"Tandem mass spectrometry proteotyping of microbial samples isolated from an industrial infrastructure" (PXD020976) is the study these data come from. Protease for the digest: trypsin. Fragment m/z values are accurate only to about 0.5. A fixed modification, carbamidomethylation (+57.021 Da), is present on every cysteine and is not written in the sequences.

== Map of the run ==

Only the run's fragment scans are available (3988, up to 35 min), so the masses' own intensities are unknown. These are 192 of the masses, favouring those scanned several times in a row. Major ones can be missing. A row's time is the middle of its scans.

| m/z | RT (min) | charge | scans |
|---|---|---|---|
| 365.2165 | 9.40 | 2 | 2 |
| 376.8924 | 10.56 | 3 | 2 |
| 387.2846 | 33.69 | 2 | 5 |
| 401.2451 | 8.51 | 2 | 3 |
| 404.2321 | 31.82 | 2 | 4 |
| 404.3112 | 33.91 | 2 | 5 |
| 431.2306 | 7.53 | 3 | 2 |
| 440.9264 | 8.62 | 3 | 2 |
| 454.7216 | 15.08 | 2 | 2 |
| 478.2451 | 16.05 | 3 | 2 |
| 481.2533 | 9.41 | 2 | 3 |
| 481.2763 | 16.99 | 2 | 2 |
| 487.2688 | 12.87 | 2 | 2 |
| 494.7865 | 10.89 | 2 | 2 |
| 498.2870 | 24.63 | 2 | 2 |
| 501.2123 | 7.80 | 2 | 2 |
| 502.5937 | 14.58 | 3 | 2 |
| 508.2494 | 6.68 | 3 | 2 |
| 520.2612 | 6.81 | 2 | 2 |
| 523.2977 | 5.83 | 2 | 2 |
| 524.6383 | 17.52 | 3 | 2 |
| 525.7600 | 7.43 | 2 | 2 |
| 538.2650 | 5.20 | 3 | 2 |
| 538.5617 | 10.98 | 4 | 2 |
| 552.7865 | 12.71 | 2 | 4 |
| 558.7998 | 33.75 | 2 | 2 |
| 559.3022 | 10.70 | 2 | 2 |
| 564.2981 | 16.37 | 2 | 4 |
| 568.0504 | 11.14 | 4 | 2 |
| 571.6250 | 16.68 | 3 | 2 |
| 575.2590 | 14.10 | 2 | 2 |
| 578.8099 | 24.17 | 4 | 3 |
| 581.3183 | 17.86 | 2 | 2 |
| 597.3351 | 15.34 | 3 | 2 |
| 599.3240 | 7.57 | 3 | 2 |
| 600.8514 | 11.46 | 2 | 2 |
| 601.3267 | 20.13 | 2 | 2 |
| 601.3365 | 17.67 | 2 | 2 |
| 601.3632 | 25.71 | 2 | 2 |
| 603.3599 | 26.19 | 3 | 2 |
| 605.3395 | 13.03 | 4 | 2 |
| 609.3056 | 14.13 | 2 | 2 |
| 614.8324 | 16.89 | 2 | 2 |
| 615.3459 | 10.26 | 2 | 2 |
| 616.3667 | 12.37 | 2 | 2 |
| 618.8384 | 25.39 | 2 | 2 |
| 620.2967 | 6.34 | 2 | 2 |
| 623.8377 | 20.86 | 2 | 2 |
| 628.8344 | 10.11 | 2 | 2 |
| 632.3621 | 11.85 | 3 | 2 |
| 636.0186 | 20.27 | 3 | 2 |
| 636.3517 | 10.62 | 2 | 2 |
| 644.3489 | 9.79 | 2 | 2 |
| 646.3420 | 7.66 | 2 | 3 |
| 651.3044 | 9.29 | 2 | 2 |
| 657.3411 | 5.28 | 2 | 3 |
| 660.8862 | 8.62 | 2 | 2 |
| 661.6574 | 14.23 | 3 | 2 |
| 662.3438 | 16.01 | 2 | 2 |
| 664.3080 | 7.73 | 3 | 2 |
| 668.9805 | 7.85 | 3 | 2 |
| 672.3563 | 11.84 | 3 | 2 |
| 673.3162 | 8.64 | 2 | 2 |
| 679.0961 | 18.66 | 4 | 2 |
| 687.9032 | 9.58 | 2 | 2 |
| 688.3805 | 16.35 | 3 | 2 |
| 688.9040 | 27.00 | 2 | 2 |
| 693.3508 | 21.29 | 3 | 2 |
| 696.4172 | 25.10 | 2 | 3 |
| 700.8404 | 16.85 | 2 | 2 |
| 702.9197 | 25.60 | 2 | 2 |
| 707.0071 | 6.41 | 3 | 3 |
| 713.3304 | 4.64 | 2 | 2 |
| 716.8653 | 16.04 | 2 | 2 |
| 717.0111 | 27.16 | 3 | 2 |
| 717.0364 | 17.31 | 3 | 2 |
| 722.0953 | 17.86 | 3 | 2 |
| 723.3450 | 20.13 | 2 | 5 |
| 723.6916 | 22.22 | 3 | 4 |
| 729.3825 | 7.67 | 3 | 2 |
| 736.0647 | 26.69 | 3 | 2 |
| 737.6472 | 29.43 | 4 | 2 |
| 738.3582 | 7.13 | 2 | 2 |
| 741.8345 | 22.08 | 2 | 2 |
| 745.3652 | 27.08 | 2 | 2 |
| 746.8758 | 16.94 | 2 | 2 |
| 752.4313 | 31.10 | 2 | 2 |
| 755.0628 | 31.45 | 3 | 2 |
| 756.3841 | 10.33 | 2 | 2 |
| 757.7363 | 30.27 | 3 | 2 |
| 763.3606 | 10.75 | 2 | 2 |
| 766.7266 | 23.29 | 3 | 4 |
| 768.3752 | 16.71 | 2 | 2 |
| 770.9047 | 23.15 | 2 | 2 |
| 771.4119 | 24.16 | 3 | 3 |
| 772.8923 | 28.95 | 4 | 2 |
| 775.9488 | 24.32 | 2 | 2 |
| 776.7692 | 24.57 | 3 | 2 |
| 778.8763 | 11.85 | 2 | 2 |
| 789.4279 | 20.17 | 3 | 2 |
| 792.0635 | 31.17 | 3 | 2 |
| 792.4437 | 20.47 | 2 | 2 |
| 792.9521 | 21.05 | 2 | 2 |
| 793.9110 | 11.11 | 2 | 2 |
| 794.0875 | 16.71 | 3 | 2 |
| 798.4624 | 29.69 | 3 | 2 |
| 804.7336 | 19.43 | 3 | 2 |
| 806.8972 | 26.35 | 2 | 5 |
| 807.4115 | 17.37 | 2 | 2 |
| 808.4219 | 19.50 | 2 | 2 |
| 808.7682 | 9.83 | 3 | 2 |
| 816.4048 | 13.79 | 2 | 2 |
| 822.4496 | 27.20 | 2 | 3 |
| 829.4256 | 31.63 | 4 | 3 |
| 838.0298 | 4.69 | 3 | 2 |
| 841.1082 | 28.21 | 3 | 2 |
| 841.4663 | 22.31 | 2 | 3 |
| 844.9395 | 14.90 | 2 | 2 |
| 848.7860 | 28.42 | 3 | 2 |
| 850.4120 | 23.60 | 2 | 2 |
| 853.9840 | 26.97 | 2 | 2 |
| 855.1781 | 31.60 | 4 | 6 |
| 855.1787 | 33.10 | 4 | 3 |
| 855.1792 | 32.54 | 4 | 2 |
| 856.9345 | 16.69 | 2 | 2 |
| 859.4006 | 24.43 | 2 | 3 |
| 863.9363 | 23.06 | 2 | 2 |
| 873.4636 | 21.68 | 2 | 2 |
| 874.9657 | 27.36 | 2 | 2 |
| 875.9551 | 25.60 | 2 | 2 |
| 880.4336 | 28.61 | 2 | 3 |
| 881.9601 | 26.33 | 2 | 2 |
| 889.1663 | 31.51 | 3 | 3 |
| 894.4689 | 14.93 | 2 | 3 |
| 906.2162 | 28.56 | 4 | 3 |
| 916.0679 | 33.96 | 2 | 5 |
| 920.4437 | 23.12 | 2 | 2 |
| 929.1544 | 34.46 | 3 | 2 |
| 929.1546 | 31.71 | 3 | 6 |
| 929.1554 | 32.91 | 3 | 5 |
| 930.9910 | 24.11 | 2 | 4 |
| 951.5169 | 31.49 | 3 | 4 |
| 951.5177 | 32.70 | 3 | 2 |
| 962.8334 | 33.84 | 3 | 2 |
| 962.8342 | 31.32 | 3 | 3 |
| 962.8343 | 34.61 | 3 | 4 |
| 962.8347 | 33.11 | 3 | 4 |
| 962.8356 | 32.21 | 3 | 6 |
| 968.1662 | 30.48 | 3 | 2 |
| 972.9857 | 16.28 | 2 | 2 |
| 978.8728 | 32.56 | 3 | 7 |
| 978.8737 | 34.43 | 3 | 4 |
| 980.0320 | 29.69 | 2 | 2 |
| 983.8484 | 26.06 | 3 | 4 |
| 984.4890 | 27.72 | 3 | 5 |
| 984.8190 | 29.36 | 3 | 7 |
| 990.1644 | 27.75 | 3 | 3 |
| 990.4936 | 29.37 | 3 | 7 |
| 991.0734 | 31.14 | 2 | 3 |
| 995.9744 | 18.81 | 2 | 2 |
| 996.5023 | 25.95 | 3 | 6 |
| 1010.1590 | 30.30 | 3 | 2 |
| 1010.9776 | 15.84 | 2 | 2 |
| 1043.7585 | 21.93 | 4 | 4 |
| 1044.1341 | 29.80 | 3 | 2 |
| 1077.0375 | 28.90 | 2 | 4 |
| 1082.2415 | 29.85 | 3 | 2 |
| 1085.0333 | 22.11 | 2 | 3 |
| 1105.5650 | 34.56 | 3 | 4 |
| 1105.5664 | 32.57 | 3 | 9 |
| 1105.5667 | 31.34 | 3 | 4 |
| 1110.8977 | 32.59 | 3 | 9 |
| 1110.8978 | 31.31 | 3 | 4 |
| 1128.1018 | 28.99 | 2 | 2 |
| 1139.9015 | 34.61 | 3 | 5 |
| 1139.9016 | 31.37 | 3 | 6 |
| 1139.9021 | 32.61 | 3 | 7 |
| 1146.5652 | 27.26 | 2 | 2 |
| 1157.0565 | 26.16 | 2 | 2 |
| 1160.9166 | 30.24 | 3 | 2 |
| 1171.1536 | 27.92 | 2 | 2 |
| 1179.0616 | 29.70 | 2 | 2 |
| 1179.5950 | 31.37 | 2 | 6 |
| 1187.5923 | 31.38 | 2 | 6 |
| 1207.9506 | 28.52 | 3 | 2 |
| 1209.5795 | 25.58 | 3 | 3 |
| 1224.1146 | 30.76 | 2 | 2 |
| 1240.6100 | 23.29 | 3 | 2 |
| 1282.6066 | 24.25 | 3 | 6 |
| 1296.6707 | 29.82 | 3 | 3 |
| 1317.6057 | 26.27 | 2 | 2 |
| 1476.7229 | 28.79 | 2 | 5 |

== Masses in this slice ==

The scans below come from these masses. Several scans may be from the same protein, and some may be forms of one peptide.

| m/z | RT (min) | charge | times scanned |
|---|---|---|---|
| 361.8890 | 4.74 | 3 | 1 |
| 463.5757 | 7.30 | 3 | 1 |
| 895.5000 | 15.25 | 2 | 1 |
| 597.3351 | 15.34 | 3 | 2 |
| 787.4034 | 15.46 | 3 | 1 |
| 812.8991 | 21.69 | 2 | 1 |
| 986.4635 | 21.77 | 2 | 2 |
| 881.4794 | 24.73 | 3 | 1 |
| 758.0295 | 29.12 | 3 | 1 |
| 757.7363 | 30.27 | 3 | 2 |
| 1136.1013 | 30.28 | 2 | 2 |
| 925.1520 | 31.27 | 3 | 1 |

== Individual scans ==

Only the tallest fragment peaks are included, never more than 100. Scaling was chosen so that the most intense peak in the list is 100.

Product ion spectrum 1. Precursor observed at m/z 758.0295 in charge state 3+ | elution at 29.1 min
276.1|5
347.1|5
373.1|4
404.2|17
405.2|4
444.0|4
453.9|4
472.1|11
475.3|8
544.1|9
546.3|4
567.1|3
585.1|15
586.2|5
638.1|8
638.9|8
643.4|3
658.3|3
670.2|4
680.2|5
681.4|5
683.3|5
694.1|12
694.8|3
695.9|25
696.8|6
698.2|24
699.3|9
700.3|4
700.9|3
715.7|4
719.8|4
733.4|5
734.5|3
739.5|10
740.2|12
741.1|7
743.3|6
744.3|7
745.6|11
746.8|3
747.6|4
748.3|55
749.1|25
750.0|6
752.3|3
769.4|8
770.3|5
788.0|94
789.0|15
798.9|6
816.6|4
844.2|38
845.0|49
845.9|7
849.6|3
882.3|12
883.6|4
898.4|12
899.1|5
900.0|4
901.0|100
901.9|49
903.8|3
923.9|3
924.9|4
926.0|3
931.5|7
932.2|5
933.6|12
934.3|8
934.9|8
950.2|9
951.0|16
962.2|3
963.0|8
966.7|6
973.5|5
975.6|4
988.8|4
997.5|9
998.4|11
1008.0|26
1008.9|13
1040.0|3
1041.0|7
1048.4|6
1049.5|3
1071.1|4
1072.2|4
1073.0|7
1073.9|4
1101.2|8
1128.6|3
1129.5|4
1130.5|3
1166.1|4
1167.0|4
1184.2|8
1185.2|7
Peak annotations:
638.1	y11 2+
695.9	y12 2+ +D
788.0	y14 2+ +AL
844.2	y15 2+ +L
901.0	y16 2+ +L
950.2	y17 2+ +V
1008.0	y18 2+ +D
373.1	b4
472.1	b5 +V
585.1	b6 +L
698.2	b7 +L
769.4	b8 +A
882.3	b9 +L
997.5	b10 +D
694.1	b14 2+
740.2	y6-NH3
586.2	b6 M+1
699.3	b7 M+1
741.1	y6-NH3 M+1
770.3	b8 M+1
Suggested sequence: AGEDVLLALDCAASEFYKDGK - confident, 99%

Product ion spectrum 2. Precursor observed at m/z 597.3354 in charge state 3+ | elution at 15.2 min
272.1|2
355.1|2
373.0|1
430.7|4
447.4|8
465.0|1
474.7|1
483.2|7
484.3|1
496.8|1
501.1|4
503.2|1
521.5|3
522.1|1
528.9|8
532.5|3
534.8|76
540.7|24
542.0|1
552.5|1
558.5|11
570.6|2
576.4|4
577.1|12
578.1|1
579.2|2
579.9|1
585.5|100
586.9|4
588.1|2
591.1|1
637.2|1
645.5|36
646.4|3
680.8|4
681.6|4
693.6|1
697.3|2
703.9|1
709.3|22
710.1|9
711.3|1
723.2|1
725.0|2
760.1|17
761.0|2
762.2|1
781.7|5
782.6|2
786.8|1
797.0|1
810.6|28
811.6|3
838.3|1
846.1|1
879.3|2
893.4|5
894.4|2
Peak annotations:
893.4	y9
447.4	y9 2+
645.5	y13 2+
430.7	y13 3+
680.8	y14 2+ +A
709.3	y15 2+ +G
760.1	y16 2+ +T
810.6	y17 2+ +T
501.1	b6
534.8	y17-H2O 3+
558.5	y18-H2O 3+
355.1	b4-H2O
483.2	b6-H2O
540.7	y11 2+ or y17 3+
484.3	b6-H2O M+1
894.4	y9 M+1
Suggested sequence: VATTGAPISVPVGHGTLGR - confident, 99%

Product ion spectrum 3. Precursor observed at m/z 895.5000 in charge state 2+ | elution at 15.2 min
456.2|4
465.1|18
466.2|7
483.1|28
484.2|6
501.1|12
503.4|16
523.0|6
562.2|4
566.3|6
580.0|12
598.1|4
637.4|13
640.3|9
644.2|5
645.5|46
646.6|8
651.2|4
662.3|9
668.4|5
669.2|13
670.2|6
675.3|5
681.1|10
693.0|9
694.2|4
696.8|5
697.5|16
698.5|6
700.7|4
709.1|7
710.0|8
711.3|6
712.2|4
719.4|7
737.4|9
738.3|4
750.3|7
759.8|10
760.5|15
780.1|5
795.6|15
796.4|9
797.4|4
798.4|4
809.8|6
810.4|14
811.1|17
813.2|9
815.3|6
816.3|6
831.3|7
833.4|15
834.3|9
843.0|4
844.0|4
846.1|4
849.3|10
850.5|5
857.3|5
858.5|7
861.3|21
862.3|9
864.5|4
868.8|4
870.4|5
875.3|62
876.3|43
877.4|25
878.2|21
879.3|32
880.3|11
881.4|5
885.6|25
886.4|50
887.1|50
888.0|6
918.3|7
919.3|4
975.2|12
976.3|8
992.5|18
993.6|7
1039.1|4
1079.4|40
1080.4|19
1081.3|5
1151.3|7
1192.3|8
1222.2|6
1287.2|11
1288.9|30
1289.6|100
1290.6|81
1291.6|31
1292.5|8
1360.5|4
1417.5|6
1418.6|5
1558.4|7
The same neutral mass as scan 2, at another charge and at about the same time. Recurring here: scan 2's b6, y13 2+, y14 2+ and y17 2+.
Peak annotations:
503.4	y5
640.3	y6 +H
697.5	y7 +G
992.5	y10 +VPV
1079.4	y11 +S
1289.6	y13 +PI
645.5	y13 2+
681.1	y14 2+ +A
810.4	y17 2+ +TTG
846.1	y18 2+ +A
501.1	b6
483.1	b6-H2O
886.4	precursor-H2O 2+
484.2	b6-H2O M+1
698.5	y7 M+1
993.6	y10 M+1
1080.4	y11 M+1
1290.6	y13 M+1
Suggested sequence: VATTGAPISVPVGHGTLGR - confident, 99%

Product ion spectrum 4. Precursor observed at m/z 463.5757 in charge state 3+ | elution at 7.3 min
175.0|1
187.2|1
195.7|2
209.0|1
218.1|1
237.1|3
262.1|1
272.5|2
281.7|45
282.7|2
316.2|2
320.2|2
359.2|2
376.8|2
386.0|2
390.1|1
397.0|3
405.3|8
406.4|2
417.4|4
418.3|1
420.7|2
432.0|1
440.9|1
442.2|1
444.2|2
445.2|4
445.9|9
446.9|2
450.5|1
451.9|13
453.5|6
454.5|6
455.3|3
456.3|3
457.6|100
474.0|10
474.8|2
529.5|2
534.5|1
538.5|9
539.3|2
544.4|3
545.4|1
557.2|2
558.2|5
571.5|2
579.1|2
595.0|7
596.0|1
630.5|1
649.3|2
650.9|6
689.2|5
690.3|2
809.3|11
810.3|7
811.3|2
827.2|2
Peak annotations:
281.7	y5 2+
417.4	y7 2+ +RD
474.0	y8 2+ +L
538.5	y9 2+ +E
595.0	y10 2+ +I
544.4	y5-H2O
809.3	b7-H2O
405.3	b7-H2O 2+
457.6	precursor-H2O 3+
810.3	b7-H2O M+1
Suggested sequence: EAIELRDGDKSR - confident, 99%

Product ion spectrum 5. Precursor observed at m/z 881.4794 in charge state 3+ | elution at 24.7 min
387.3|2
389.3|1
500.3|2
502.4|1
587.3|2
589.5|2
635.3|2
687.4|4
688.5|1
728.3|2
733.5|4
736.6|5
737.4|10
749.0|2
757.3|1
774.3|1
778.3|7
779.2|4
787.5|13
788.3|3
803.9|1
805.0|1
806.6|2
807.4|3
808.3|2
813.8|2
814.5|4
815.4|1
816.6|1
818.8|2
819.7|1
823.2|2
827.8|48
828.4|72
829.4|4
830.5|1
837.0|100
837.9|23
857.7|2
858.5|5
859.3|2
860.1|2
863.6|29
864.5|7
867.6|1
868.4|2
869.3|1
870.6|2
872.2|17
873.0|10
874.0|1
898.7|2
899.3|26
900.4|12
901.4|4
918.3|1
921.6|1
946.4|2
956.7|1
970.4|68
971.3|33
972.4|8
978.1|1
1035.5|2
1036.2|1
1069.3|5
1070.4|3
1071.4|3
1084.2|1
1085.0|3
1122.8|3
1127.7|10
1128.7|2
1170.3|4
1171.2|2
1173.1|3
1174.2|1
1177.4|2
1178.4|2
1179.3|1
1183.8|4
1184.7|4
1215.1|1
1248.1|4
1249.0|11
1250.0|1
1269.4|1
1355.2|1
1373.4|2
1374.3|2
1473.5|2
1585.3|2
Peak annotations:
899.3	y8
970.4	y9 +A
1069.3	y10 +V
1170.3	y11 +T
733.5	y14 2+ +PVV
1177.4	b11
1373.4	b13 +PV
687.4	b13 2+
787.5	b15 2+ +VT
837.0	b16 2+ +V
872.2	b17 2+ +A
1127.7	b22 2+
1249.0	b24 2+ +LE
778.3	b15-H2O 2+
827.8	b16-H2O 2+
971.3	y9 M+1
1070.4	y10 M+1
1171.2	y11 M+1
1178.4	b11 M+1
1374.3	b13 M+1
Suggested sequence: HGPLALVTEQMPVVTVAPNDALLEK - confident, 99%

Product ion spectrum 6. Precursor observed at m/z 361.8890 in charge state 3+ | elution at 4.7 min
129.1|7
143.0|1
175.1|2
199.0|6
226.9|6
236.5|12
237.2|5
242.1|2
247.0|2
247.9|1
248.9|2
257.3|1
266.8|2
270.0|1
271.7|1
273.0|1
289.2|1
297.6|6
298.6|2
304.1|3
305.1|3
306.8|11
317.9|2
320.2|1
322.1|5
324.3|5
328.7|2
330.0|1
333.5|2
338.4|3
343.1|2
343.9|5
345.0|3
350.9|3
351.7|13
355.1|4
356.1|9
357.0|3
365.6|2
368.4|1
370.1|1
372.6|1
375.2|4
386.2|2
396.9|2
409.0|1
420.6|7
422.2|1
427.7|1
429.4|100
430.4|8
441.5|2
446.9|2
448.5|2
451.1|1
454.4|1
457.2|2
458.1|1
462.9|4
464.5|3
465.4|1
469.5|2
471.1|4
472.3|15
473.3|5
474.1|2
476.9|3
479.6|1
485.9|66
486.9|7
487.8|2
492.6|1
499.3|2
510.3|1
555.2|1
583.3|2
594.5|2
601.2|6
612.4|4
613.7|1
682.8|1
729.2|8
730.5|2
Peak annotations:
304.1	y2 +ER
375.2	y3 +A
472.3	y4 +P
236.5	y4 2+
601.2	y5 +E
729.2	y6 +K
429.4	y7 2+ +K
485.9	y8 2+ +L
612.4	b5
306.8	b5 2+
473.3	y4 M+1
Suggested sequence: ILKKEPAER - confident, 99%

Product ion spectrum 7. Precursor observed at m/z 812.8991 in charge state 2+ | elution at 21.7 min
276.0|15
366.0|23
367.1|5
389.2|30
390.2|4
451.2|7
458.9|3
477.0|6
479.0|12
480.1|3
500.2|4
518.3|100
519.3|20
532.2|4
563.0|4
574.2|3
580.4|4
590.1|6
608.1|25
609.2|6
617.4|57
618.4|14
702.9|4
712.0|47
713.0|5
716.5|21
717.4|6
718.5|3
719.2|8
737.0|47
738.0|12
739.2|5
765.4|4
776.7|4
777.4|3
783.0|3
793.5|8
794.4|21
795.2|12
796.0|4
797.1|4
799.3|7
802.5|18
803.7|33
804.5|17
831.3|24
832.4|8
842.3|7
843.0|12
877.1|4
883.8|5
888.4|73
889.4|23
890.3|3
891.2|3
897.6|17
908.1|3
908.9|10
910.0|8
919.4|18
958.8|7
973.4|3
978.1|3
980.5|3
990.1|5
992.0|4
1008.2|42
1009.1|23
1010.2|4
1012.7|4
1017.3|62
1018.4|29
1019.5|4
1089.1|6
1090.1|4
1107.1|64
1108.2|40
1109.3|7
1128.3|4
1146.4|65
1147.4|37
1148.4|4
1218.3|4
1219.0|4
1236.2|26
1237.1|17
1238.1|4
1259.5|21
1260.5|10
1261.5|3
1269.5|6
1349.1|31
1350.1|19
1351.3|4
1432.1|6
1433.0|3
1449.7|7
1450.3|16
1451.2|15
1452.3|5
Peak annotations:
276.0	y2 +TR
389.2	y3 +L
518.3	y4 +E
617.4	y5 +V
716.5	y6 +V
831.3	y7 +D
888.4	y8 +G
1017.3	y9 +E
1146.4	y10 +E
1259.5	y11 +L
712.0	y12 2+ +Y
366.0	b3 +MAY
479.0	b4 +L
608.1	b5 +E
737.0	b6 +E
794.4	b7 +G
1008.2	b9 +DV
1450.3	b13
590.1	b5-H2O
719.2	b6-H2O
891.2	b8-H2O
1218.3	b11-H2O
451.2	a4
803.7	precursor-H2O 2+
367.1	b3 M+1
390.2	y3 M+1
480.1	b4 M+1
519.3	y4 M+1
609.2	b5 M+1
618.4	y5 M+1
717.4	y6 M+1
738.0	b6 M+1
795.2	b7 M+1
832.4	y7 M+1
889.4	y8 M+1
1009.1	b9 M+1
1018.4	y9 M+1
1147.4	y10 M+1
1260.5	y11 M+1
1451.2	b13 M+1
Suggested sequence: MAYLEEGDVVELTR - confident, 99%

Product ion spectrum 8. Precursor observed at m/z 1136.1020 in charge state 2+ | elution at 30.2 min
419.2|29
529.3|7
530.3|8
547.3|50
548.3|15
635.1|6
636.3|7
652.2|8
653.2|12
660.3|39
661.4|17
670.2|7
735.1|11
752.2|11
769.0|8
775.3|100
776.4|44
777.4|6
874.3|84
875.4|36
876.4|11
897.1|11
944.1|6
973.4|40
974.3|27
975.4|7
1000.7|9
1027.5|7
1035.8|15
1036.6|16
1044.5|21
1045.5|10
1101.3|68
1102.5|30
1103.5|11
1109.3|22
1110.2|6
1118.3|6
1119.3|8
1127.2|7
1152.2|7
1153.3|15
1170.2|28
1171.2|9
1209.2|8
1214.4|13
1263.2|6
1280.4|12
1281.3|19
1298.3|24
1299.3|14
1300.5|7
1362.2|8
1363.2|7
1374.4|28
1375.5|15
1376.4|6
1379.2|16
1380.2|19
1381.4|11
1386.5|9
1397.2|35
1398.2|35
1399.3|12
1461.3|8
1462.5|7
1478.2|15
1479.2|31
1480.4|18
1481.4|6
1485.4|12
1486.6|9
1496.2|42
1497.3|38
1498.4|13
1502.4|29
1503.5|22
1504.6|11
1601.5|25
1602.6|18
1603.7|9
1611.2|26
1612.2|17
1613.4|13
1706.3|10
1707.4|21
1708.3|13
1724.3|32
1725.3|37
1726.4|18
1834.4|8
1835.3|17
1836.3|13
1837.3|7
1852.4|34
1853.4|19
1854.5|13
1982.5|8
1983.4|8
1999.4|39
Peak annotations:
419.2	y3 +FPR
547.3	y4 +Q
660.3	y5 +I
775.3	y6 +D
874.3	y7 +V
973.4	y8 +V
1044.5	y9 +A
1101.3	y10 +G
1214.4	y11 +I
1374.4	y12 +C
1502.4	y13 +Q
1601.5	y14 +V
1000.7	y18 2+
1035.8	y19 2+ +A
670.2	b7
530.3	y4-NH3
652.2	b7-H2O
653.2	b7-NH3
752.2	b8-NH3
1152.2	b11-H2O
1153.3	b11-NH3
1280.4	b13-H2O
548.3	y4 M+1
661.4	y5 M+1
776.4	y6 M+1
875.4	y7 M+1
974.3	y8 M+1
1045.5	y9 M+1
1102.5	y10 M+1
1375.5	y12 M+1
1503.5	y13 M+1
1602.6	y14 M+1
Suggested sequence: SIANGNIVQCIGAVVDIQFPR - confident, 99%

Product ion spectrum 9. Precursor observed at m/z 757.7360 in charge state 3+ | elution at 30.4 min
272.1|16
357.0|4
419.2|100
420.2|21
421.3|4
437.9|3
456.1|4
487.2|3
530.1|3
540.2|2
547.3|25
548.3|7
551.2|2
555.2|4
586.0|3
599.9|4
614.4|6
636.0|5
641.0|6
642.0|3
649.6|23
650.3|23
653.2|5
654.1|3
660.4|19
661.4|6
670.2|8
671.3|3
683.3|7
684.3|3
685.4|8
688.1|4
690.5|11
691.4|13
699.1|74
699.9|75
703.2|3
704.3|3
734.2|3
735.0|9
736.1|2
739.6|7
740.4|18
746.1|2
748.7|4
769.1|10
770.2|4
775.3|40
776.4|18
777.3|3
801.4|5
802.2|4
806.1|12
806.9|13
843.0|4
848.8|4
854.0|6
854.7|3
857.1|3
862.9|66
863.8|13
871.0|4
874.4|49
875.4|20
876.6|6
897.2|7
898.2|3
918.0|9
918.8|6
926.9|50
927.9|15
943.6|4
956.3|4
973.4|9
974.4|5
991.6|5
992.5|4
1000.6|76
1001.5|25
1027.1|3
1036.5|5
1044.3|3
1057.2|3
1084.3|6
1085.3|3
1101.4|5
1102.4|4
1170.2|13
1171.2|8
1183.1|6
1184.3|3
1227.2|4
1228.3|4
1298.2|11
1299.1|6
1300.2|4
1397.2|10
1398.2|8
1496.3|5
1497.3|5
The same neutral mass as scan 8, in a different charge state and at about the same time. Shared peaks include scan 8's b7, y3, y4, y5, y6, y7 and y8.
Peak annotations:
419.2	y3 +FPR
547.3	y4 +Q
660.4	y5 +I
775.3	y6 +D
874.4	y7 +V
973.4	y8 +V
551.2	y10 2+ +GA
801.4	y14 2+
943.6	y17 2+ +GNI
670.2	b7
614.4	b12 2+
649.6	b13 2+ +A
699.1	b14 2+ +V
806.9	b16 2+ +VD
862.9	b17 2+ +I
926.9	b18 2+ +Q
540.2	b6-NH3
690.5	b14-H2O 2+
918.0	b18-H2O 2+
272.1	y2 or b3
1000.6	y18 2+ or b19 2+
420.2	y3 M+1
548.3	y4 M+1
661.4	y5 M+1
671.3	b7 M+1
776.4	y6 M+1
875.4	y7 M+1
974.4	y8 M+1
Suggested sequence: SIANGNIVQCIGAVVDIQFPR - confident, 99%

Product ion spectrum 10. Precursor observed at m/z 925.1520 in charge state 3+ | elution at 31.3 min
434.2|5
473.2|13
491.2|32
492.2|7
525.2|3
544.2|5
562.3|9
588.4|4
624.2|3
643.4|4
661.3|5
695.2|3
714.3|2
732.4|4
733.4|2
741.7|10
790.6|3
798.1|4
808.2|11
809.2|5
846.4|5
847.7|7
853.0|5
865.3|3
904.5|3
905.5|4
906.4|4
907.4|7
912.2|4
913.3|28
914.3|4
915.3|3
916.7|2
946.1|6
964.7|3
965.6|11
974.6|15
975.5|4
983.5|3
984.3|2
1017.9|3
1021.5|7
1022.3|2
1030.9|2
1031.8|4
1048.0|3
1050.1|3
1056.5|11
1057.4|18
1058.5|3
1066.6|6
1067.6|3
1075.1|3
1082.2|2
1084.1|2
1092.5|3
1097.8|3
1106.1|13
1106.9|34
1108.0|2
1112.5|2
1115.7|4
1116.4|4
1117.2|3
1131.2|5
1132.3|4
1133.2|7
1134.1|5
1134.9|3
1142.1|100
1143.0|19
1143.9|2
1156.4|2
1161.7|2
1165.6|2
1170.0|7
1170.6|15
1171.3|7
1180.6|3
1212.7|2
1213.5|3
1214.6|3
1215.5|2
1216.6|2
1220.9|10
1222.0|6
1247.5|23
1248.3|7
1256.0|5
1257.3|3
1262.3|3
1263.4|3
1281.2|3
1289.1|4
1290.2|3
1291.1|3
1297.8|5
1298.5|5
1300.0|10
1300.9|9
Peak annotations:
434.2	y4
491.2	y5 +G
562.3	y6 +A
661.3	y7 +V
732.4	y8 +A
525.2	b6
808.2	b9 +VAI
1057.4	b22 2+
1106.9	b23 2+ +V
1142.1	b24 2+ +A
1170.6	b25 2+ +G
1220.9	b26 2+ +T
1300.0	b28 2+ +AS
473.2	y5-H2O
974.6	y20-H2O 2+
1247.5	b27-H2O 2+
492.2	y5 M+1
809.2	b9 M+1
Suggested sequence: AGSPLVVAIGENESFLASDALAVAGTASR - fairly confident, 90%

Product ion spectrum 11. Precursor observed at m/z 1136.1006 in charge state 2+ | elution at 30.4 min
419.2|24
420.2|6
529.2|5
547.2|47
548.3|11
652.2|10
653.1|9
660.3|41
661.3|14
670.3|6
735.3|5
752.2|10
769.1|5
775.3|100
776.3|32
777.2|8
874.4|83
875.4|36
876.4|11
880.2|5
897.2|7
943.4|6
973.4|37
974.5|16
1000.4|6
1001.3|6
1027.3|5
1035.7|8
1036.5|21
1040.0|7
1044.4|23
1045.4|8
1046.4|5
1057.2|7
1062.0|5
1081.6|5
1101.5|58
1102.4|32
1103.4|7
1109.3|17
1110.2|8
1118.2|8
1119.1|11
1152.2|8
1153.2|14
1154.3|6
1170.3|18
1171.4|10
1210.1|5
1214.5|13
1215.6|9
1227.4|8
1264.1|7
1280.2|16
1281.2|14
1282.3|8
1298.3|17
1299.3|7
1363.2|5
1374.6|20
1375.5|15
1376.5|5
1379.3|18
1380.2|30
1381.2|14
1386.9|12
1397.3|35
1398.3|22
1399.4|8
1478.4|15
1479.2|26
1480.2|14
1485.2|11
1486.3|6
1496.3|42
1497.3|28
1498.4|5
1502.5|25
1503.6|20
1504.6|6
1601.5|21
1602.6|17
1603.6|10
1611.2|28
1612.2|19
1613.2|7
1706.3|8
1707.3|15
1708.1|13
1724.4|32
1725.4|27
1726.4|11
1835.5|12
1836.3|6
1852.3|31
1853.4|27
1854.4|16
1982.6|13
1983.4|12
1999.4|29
Same neutral mass as scan 9, in a different charge state and at about the same time. Recurring here: scan 9's b7, y3, y4, y5, y6, y7, y8 and y17 2+.
Peak annotations:
419.2	y3 +FPR
547.2	y4 +Q
660.3	y5 +I
775.3	y6 +D
874.4	y7 +V
973.4	y8 +V
1044.4	y9 +A
1101.5	y10 +G
1214.5	y11 +I
1374.6	y12 +C
1502.5	y13 +Q
1601.5	y14 +V
943.4	y17 2+ +GNI
1000.4	y18 2+ +N
670.3	b7
769.1	b8 +V
897.2	b9 +Q
1057.2	b10 +C
1170.3	b11 +I
1227.4	b12 +G
652.2	b7-H2O
752.2	b8-NH3
880.2	b9-NH3
420.2	y3 M+1
548.3	y4 M+1
661.3	y5 M+1
776.3	y6 M+1
875.4	y7 M+1
974.5	y8 M+1
1045.4	y9 M+1
1102.4	y10 M+1
1171.4	b11 M+1
1215.6	y11 M+1
1375.5	y12 M+1
1503.6	y13 M+1
1602.6	y14 M+1
Suggested sequence: SIANGNIVQCIGAVVDIQFPR - confident, 99%

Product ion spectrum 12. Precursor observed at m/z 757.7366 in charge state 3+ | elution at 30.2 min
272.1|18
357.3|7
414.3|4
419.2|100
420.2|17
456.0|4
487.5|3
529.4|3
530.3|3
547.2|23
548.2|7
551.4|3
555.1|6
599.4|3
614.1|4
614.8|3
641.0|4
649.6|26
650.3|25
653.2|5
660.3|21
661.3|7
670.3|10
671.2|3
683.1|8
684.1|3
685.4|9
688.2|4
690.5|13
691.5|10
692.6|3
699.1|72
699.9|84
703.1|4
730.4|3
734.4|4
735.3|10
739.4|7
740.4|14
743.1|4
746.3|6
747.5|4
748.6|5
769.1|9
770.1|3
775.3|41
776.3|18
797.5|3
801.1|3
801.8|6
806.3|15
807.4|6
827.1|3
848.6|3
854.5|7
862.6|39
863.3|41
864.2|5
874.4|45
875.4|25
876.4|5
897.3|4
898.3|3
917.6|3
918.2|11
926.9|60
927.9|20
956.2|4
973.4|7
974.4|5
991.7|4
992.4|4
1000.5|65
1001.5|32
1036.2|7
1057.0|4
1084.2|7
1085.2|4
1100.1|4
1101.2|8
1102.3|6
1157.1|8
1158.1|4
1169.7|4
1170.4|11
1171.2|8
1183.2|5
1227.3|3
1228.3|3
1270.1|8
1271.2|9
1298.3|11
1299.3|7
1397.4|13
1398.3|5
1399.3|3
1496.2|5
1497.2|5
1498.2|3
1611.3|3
Same neutral mass as scan 11, at another charge and at about the same time. The peaks in common include that scan's b7, b11, y3, y4, y5, y6, y7 and y8.
Peak annotations:
419.2	y3 +FPR
547.2	y4 +Q
660.3	y5 +I
775.3	y6 +D
874.4	y7 +V
973.4	y8 +V
551.4	y10 2+ +GA
1036.2	y19 2+
670.3	b7
1170.4	b11
649.6	b13 2+ +GA
699.1	b14 2+ +V
806.3	b16 2+ +VD
863.3	b17 2+ +I
926.9	b18 2+ +Q
690.5	b14-H2O 2+
272.1	y2 or b3
1000.5	y18 2+ or b19 2+
420.2	y3 M+1
548.2	y4 M+1
661.3	y5 M+1
671.2	b7 M+1
776.3	y6 M+1
875.4	y7 M+1
1171.2	b11 M+1
Suggested sequence: SIANGNIVQCIGAVVDIQFPR - confident, 99%

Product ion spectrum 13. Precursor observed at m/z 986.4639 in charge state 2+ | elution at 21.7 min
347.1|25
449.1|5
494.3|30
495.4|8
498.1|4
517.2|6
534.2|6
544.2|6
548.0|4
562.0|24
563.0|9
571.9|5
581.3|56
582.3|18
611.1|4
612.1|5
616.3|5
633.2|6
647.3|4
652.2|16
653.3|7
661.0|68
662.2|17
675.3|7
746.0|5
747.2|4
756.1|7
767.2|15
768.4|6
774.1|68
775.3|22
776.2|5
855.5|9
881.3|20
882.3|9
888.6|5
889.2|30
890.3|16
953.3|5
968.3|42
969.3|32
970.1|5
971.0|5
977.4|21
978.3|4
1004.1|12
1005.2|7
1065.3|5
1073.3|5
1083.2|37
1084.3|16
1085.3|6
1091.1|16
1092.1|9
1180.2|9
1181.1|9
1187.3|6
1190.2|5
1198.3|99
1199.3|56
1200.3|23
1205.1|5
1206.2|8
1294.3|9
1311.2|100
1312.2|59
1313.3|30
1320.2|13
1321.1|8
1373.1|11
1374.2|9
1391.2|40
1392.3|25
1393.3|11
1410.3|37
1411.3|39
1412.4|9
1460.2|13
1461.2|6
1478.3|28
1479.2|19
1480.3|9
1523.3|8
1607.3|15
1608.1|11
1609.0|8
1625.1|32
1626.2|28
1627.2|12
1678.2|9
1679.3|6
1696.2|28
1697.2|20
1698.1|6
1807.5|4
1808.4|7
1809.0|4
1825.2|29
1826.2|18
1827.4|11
Peak annotations:
347.1	y3 +AEK
581.3	y5 +SF
652.2	y6 +A
767.2	y7 +D
881.3	y8 +N
968.3	y9 +S
1083.2	y10 +D
1198.3	y11 +D
1311.2	y12 +L
1410.3	y13 +V
1523.3	y14 +L
855.5	y16 2+ +DA
449.1	b4
562.0	b5 +L
661.0	b6 +V
774.1	b7 +L
889.2	b8 +D
1004.1	b9 +D
1091.1	b10 +S
1320.2	b12 +ND
1391.2	b13 +A
1478.3	b14 +S
1065.3	y10-H2O
1294.3	y12-NH3
544.2	b5-H2O
756.1	b7-H2O
1073.3	b10-H2O
1187.3	b11-H2O
1807.5	b17-H2O
534.2	a5
633.2	a6
977.4	precursor-H2O 2+
563.0	b5 M+1
582.3	y5 M+1
653.3	y6 M+1
662.2	b6 M+1
768.4	y7 M+1
775.3	b7 M+1
882.3	y8 M+1
890.3	b8 M+1
969.3	y9 M+1
1005.2	b9 M+1
1084.3	y10 M+1
1092.1	b10 M+1
1199.3	y11 M+1
1312.2	y12 M+1
1321.1	b12 M+1
1392.3	b13 M+1
1411.3	y13 M+1
1479.2	b14 M+1
Suggested sequence: VYDALVLDDSNDASFAEK - confident, 99%

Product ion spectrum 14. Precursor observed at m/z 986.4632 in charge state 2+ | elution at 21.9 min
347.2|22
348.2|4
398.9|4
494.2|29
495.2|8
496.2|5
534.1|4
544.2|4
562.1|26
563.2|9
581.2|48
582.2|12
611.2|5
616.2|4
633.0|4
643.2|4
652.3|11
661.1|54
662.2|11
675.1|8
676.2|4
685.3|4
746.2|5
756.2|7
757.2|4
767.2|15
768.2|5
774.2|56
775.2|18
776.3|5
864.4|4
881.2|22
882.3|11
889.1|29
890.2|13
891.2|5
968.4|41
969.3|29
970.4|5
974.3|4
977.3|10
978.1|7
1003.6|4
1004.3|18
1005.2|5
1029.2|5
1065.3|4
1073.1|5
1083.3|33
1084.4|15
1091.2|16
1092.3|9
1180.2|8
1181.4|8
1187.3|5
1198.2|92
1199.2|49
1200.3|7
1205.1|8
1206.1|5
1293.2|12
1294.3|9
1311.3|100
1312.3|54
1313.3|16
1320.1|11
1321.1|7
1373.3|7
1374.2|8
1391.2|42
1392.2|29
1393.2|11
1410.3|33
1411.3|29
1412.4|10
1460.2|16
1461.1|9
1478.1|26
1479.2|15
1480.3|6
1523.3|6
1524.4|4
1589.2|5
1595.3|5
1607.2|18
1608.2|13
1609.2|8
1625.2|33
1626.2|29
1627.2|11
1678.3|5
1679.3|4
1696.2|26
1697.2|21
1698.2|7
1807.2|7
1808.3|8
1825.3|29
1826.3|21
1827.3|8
Same precursor as scan 13 and at about the same time. Recurring here: that scan's y6, y7, y8, y9, y10, y11, y12 and y13.
Peak annotations:
347.2	y3 +AEK
494.2	y4 +F
581.2	y5 +S
652.3	y6 +A
767.2	y7 +D
881.2	y8 +N
968.4	y9 +S
1083.3	y10 +D
1198.2	y11 +D
1311.3	y12 +L
1410.3	y13 +V
562.1	b5
661.1	b6 +V
774.2	b7 +L
889.1	b8 +D
1004.3	b9 +D
1091.2	b10 +S
1391.2	b13 +NDA
1065.3	y10-H2O
1180.2	y11-H2O
544.2	b5-H2O
643.2	b6-H2O
756.2	b7-H2O
1187.3	b11-H2O
1373.3	b13-H2O
534.1	a5
746.2	a7
977.3	precursor-H2O 2+
495.2	y4 M+1
563.2	b5 M+1
582.2	y5 M+1
662.2	b6 M+1
757.2	b7-H2O M+1
768.2	y7 M+1
775.2	b7 M+1
882.3	y8 M+1
890.2	b8 M+1
969.3	y9 M+1
1005.2	b9 M+1
1084.4	y10 M+1
1092.3	b10 M+1
1199.2	y11 M+1
1312.3	y12 M+1
1392.2	b13 M+1
1411.3	y13 M+1
Suggested sequence: VYDALVLDDSNDASFAEK - confident, 99%

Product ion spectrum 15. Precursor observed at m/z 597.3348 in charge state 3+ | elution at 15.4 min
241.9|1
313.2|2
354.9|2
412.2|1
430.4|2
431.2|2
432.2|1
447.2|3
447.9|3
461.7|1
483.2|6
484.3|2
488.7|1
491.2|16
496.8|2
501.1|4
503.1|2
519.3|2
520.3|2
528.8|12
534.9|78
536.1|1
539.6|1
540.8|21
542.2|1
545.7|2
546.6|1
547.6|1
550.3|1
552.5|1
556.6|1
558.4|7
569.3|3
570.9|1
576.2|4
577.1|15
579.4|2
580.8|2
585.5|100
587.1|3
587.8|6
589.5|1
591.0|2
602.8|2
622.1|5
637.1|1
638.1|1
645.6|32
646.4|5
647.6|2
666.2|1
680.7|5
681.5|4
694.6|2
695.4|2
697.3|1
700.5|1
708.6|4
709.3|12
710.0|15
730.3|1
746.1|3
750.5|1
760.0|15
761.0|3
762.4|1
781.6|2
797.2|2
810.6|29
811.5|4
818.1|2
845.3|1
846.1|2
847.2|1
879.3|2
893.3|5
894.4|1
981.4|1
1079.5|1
Same precursor as scan 2 and at about the same time. Shared peaks include that scan's y9, y9 2+, y13 2+, y15 2+, y16 2+ and y17 2+.
Peak annotations:
893.3	y9
447.2	y9 2+
645.6	y13 2+
709.3	y15 2+ +GA
760.0	y16 2+ +T
810.6	y17 2+ +T
846.1	y18 2+ +A
430.4	b5
534.9	y17-H2O 3+
483.2	b6-H2O
484.3	b6-H2O M+1
894.4	y9 M+1
Suggested sequence: VATTGAPISVPVGHGTLGR - confident, 99%

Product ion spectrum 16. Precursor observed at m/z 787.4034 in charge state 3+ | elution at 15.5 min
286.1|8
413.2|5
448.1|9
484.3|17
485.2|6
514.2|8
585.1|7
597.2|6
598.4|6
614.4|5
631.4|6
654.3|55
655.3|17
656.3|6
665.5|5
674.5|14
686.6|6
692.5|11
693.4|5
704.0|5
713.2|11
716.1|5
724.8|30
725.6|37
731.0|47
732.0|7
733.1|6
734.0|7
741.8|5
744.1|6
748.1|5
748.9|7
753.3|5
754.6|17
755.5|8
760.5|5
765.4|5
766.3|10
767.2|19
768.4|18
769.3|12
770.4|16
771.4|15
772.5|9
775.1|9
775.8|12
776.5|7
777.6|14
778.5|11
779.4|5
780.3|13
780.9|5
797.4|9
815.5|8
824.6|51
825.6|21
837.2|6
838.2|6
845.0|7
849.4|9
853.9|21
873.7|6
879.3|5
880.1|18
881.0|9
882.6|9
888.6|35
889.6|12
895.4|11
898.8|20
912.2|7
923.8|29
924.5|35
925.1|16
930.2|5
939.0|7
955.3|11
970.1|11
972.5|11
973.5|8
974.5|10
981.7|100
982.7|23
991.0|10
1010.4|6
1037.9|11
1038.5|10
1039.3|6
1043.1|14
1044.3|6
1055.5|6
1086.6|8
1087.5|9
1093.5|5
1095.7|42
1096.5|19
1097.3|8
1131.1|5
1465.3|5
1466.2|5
Peak annotations:
413.2	y3 +HTR
484.3	y4 +A
654.3	y6 +GI
895.4	y9 +GAI
1010.4	y10 +D
674.5	y13 2+ +SHL
724.8	y14 2+ +T
824.6	y16 2+ +AQ
888.6	y17 2+ +Q
924.5	y18 2+ +A
981.7	y19 2+ +D
1037.9	y20 2+ +L
692.5	y20 3+
1095.7	y21 2+ +D
731.0	y21 3+
1131.1	y22 2+ +A
754.6	y22 3+
286.1	b3 +VAD
514.2	b5 +LD
585.1	b6 +A
713.2	b7 +Q
912.2	b9 +AQ
797.4	b16 2+
853.9	b17 2+ +I
882.6	b18 2+ +G
939.0	b19 2+ +I
974.5	b20 2+ +A
1043.1	b21 2+ +H
1093.5	b22 2+ +T
972.5	y19-H2O 2+
1086.6	y21-H2O 2+
766.3	b8-H2O
767.2	y7 or b8-NH3
485.2	y4 M+1
655.3	y6 M+1
Suggested sequence: VADLDAQAQTSHLDGAIGIAHTR - confident, 99%

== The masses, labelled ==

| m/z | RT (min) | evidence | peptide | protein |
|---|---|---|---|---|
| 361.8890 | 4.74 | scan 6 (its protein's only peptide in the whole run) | ILKKEPAER | 3-hydroxyacyl-CoA dehydrogenase (A0A7X2HL11) (rests on one peptide) |
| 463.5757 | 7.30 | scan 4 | EAIELRDGDKSR | eno |
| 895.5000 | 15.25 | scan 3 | VATTGAPISVPVGHGTLGR | atpD |
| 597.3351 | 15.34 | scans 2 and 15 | VATTGAPISVPVGHGTLGR | atpD |
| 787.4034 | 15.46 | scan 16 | VADLDAQAQTSHLDGAIGIAHTR | glmS |
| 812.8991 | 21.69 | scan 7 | MAYLEEGDVVELTR | glmS |
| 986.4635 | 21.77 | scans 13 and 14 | VYDALVLDDSNDASFAEK | atpD |
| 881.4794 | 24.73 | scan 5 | HGPLALVTEQMPVVTVAPNDALLEK | glmS |
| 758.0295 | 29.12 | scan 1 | AGEDVLLALDCAASEFYKDGK | eno |
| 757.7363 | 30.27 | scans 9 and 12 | SIANGNIVQCIGAVVDIQFPR | atpD |
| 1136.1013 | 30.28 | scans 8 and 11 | SIANGNIVQCIGAVVDIQFPR | atpD |
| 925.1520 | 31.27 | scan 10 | AGSPLVVAIGENESFLASDALAVAGTASR | glmS |

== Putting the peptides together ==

- Scans 1 and 4: 2 peptides of Enolase (eno, B2U9C3, Ralstonia pickettii). These scans cover residues 47-58 and 233-253 of its 427 residues.
- Scans 2, 3, 8, 9, 11, 12, 13, 14 and 15: 3 peptides of ATP synthase subunit beta (atpD, A0AAW4QE12, Ralstonia pickettii). These scans cover residues 2-22, 28-45 and 77-95 of its 469 residues.
- Scans 5, 7, 10 and 16: 4 peptides of Glutamine--fructose-6-phosphate aminotransferase [isomerizing] (glmS, B2UD48, Ralstonia pickettii). These scans cover residues 51-73, 180-222 and 508-532 of its 612 residues.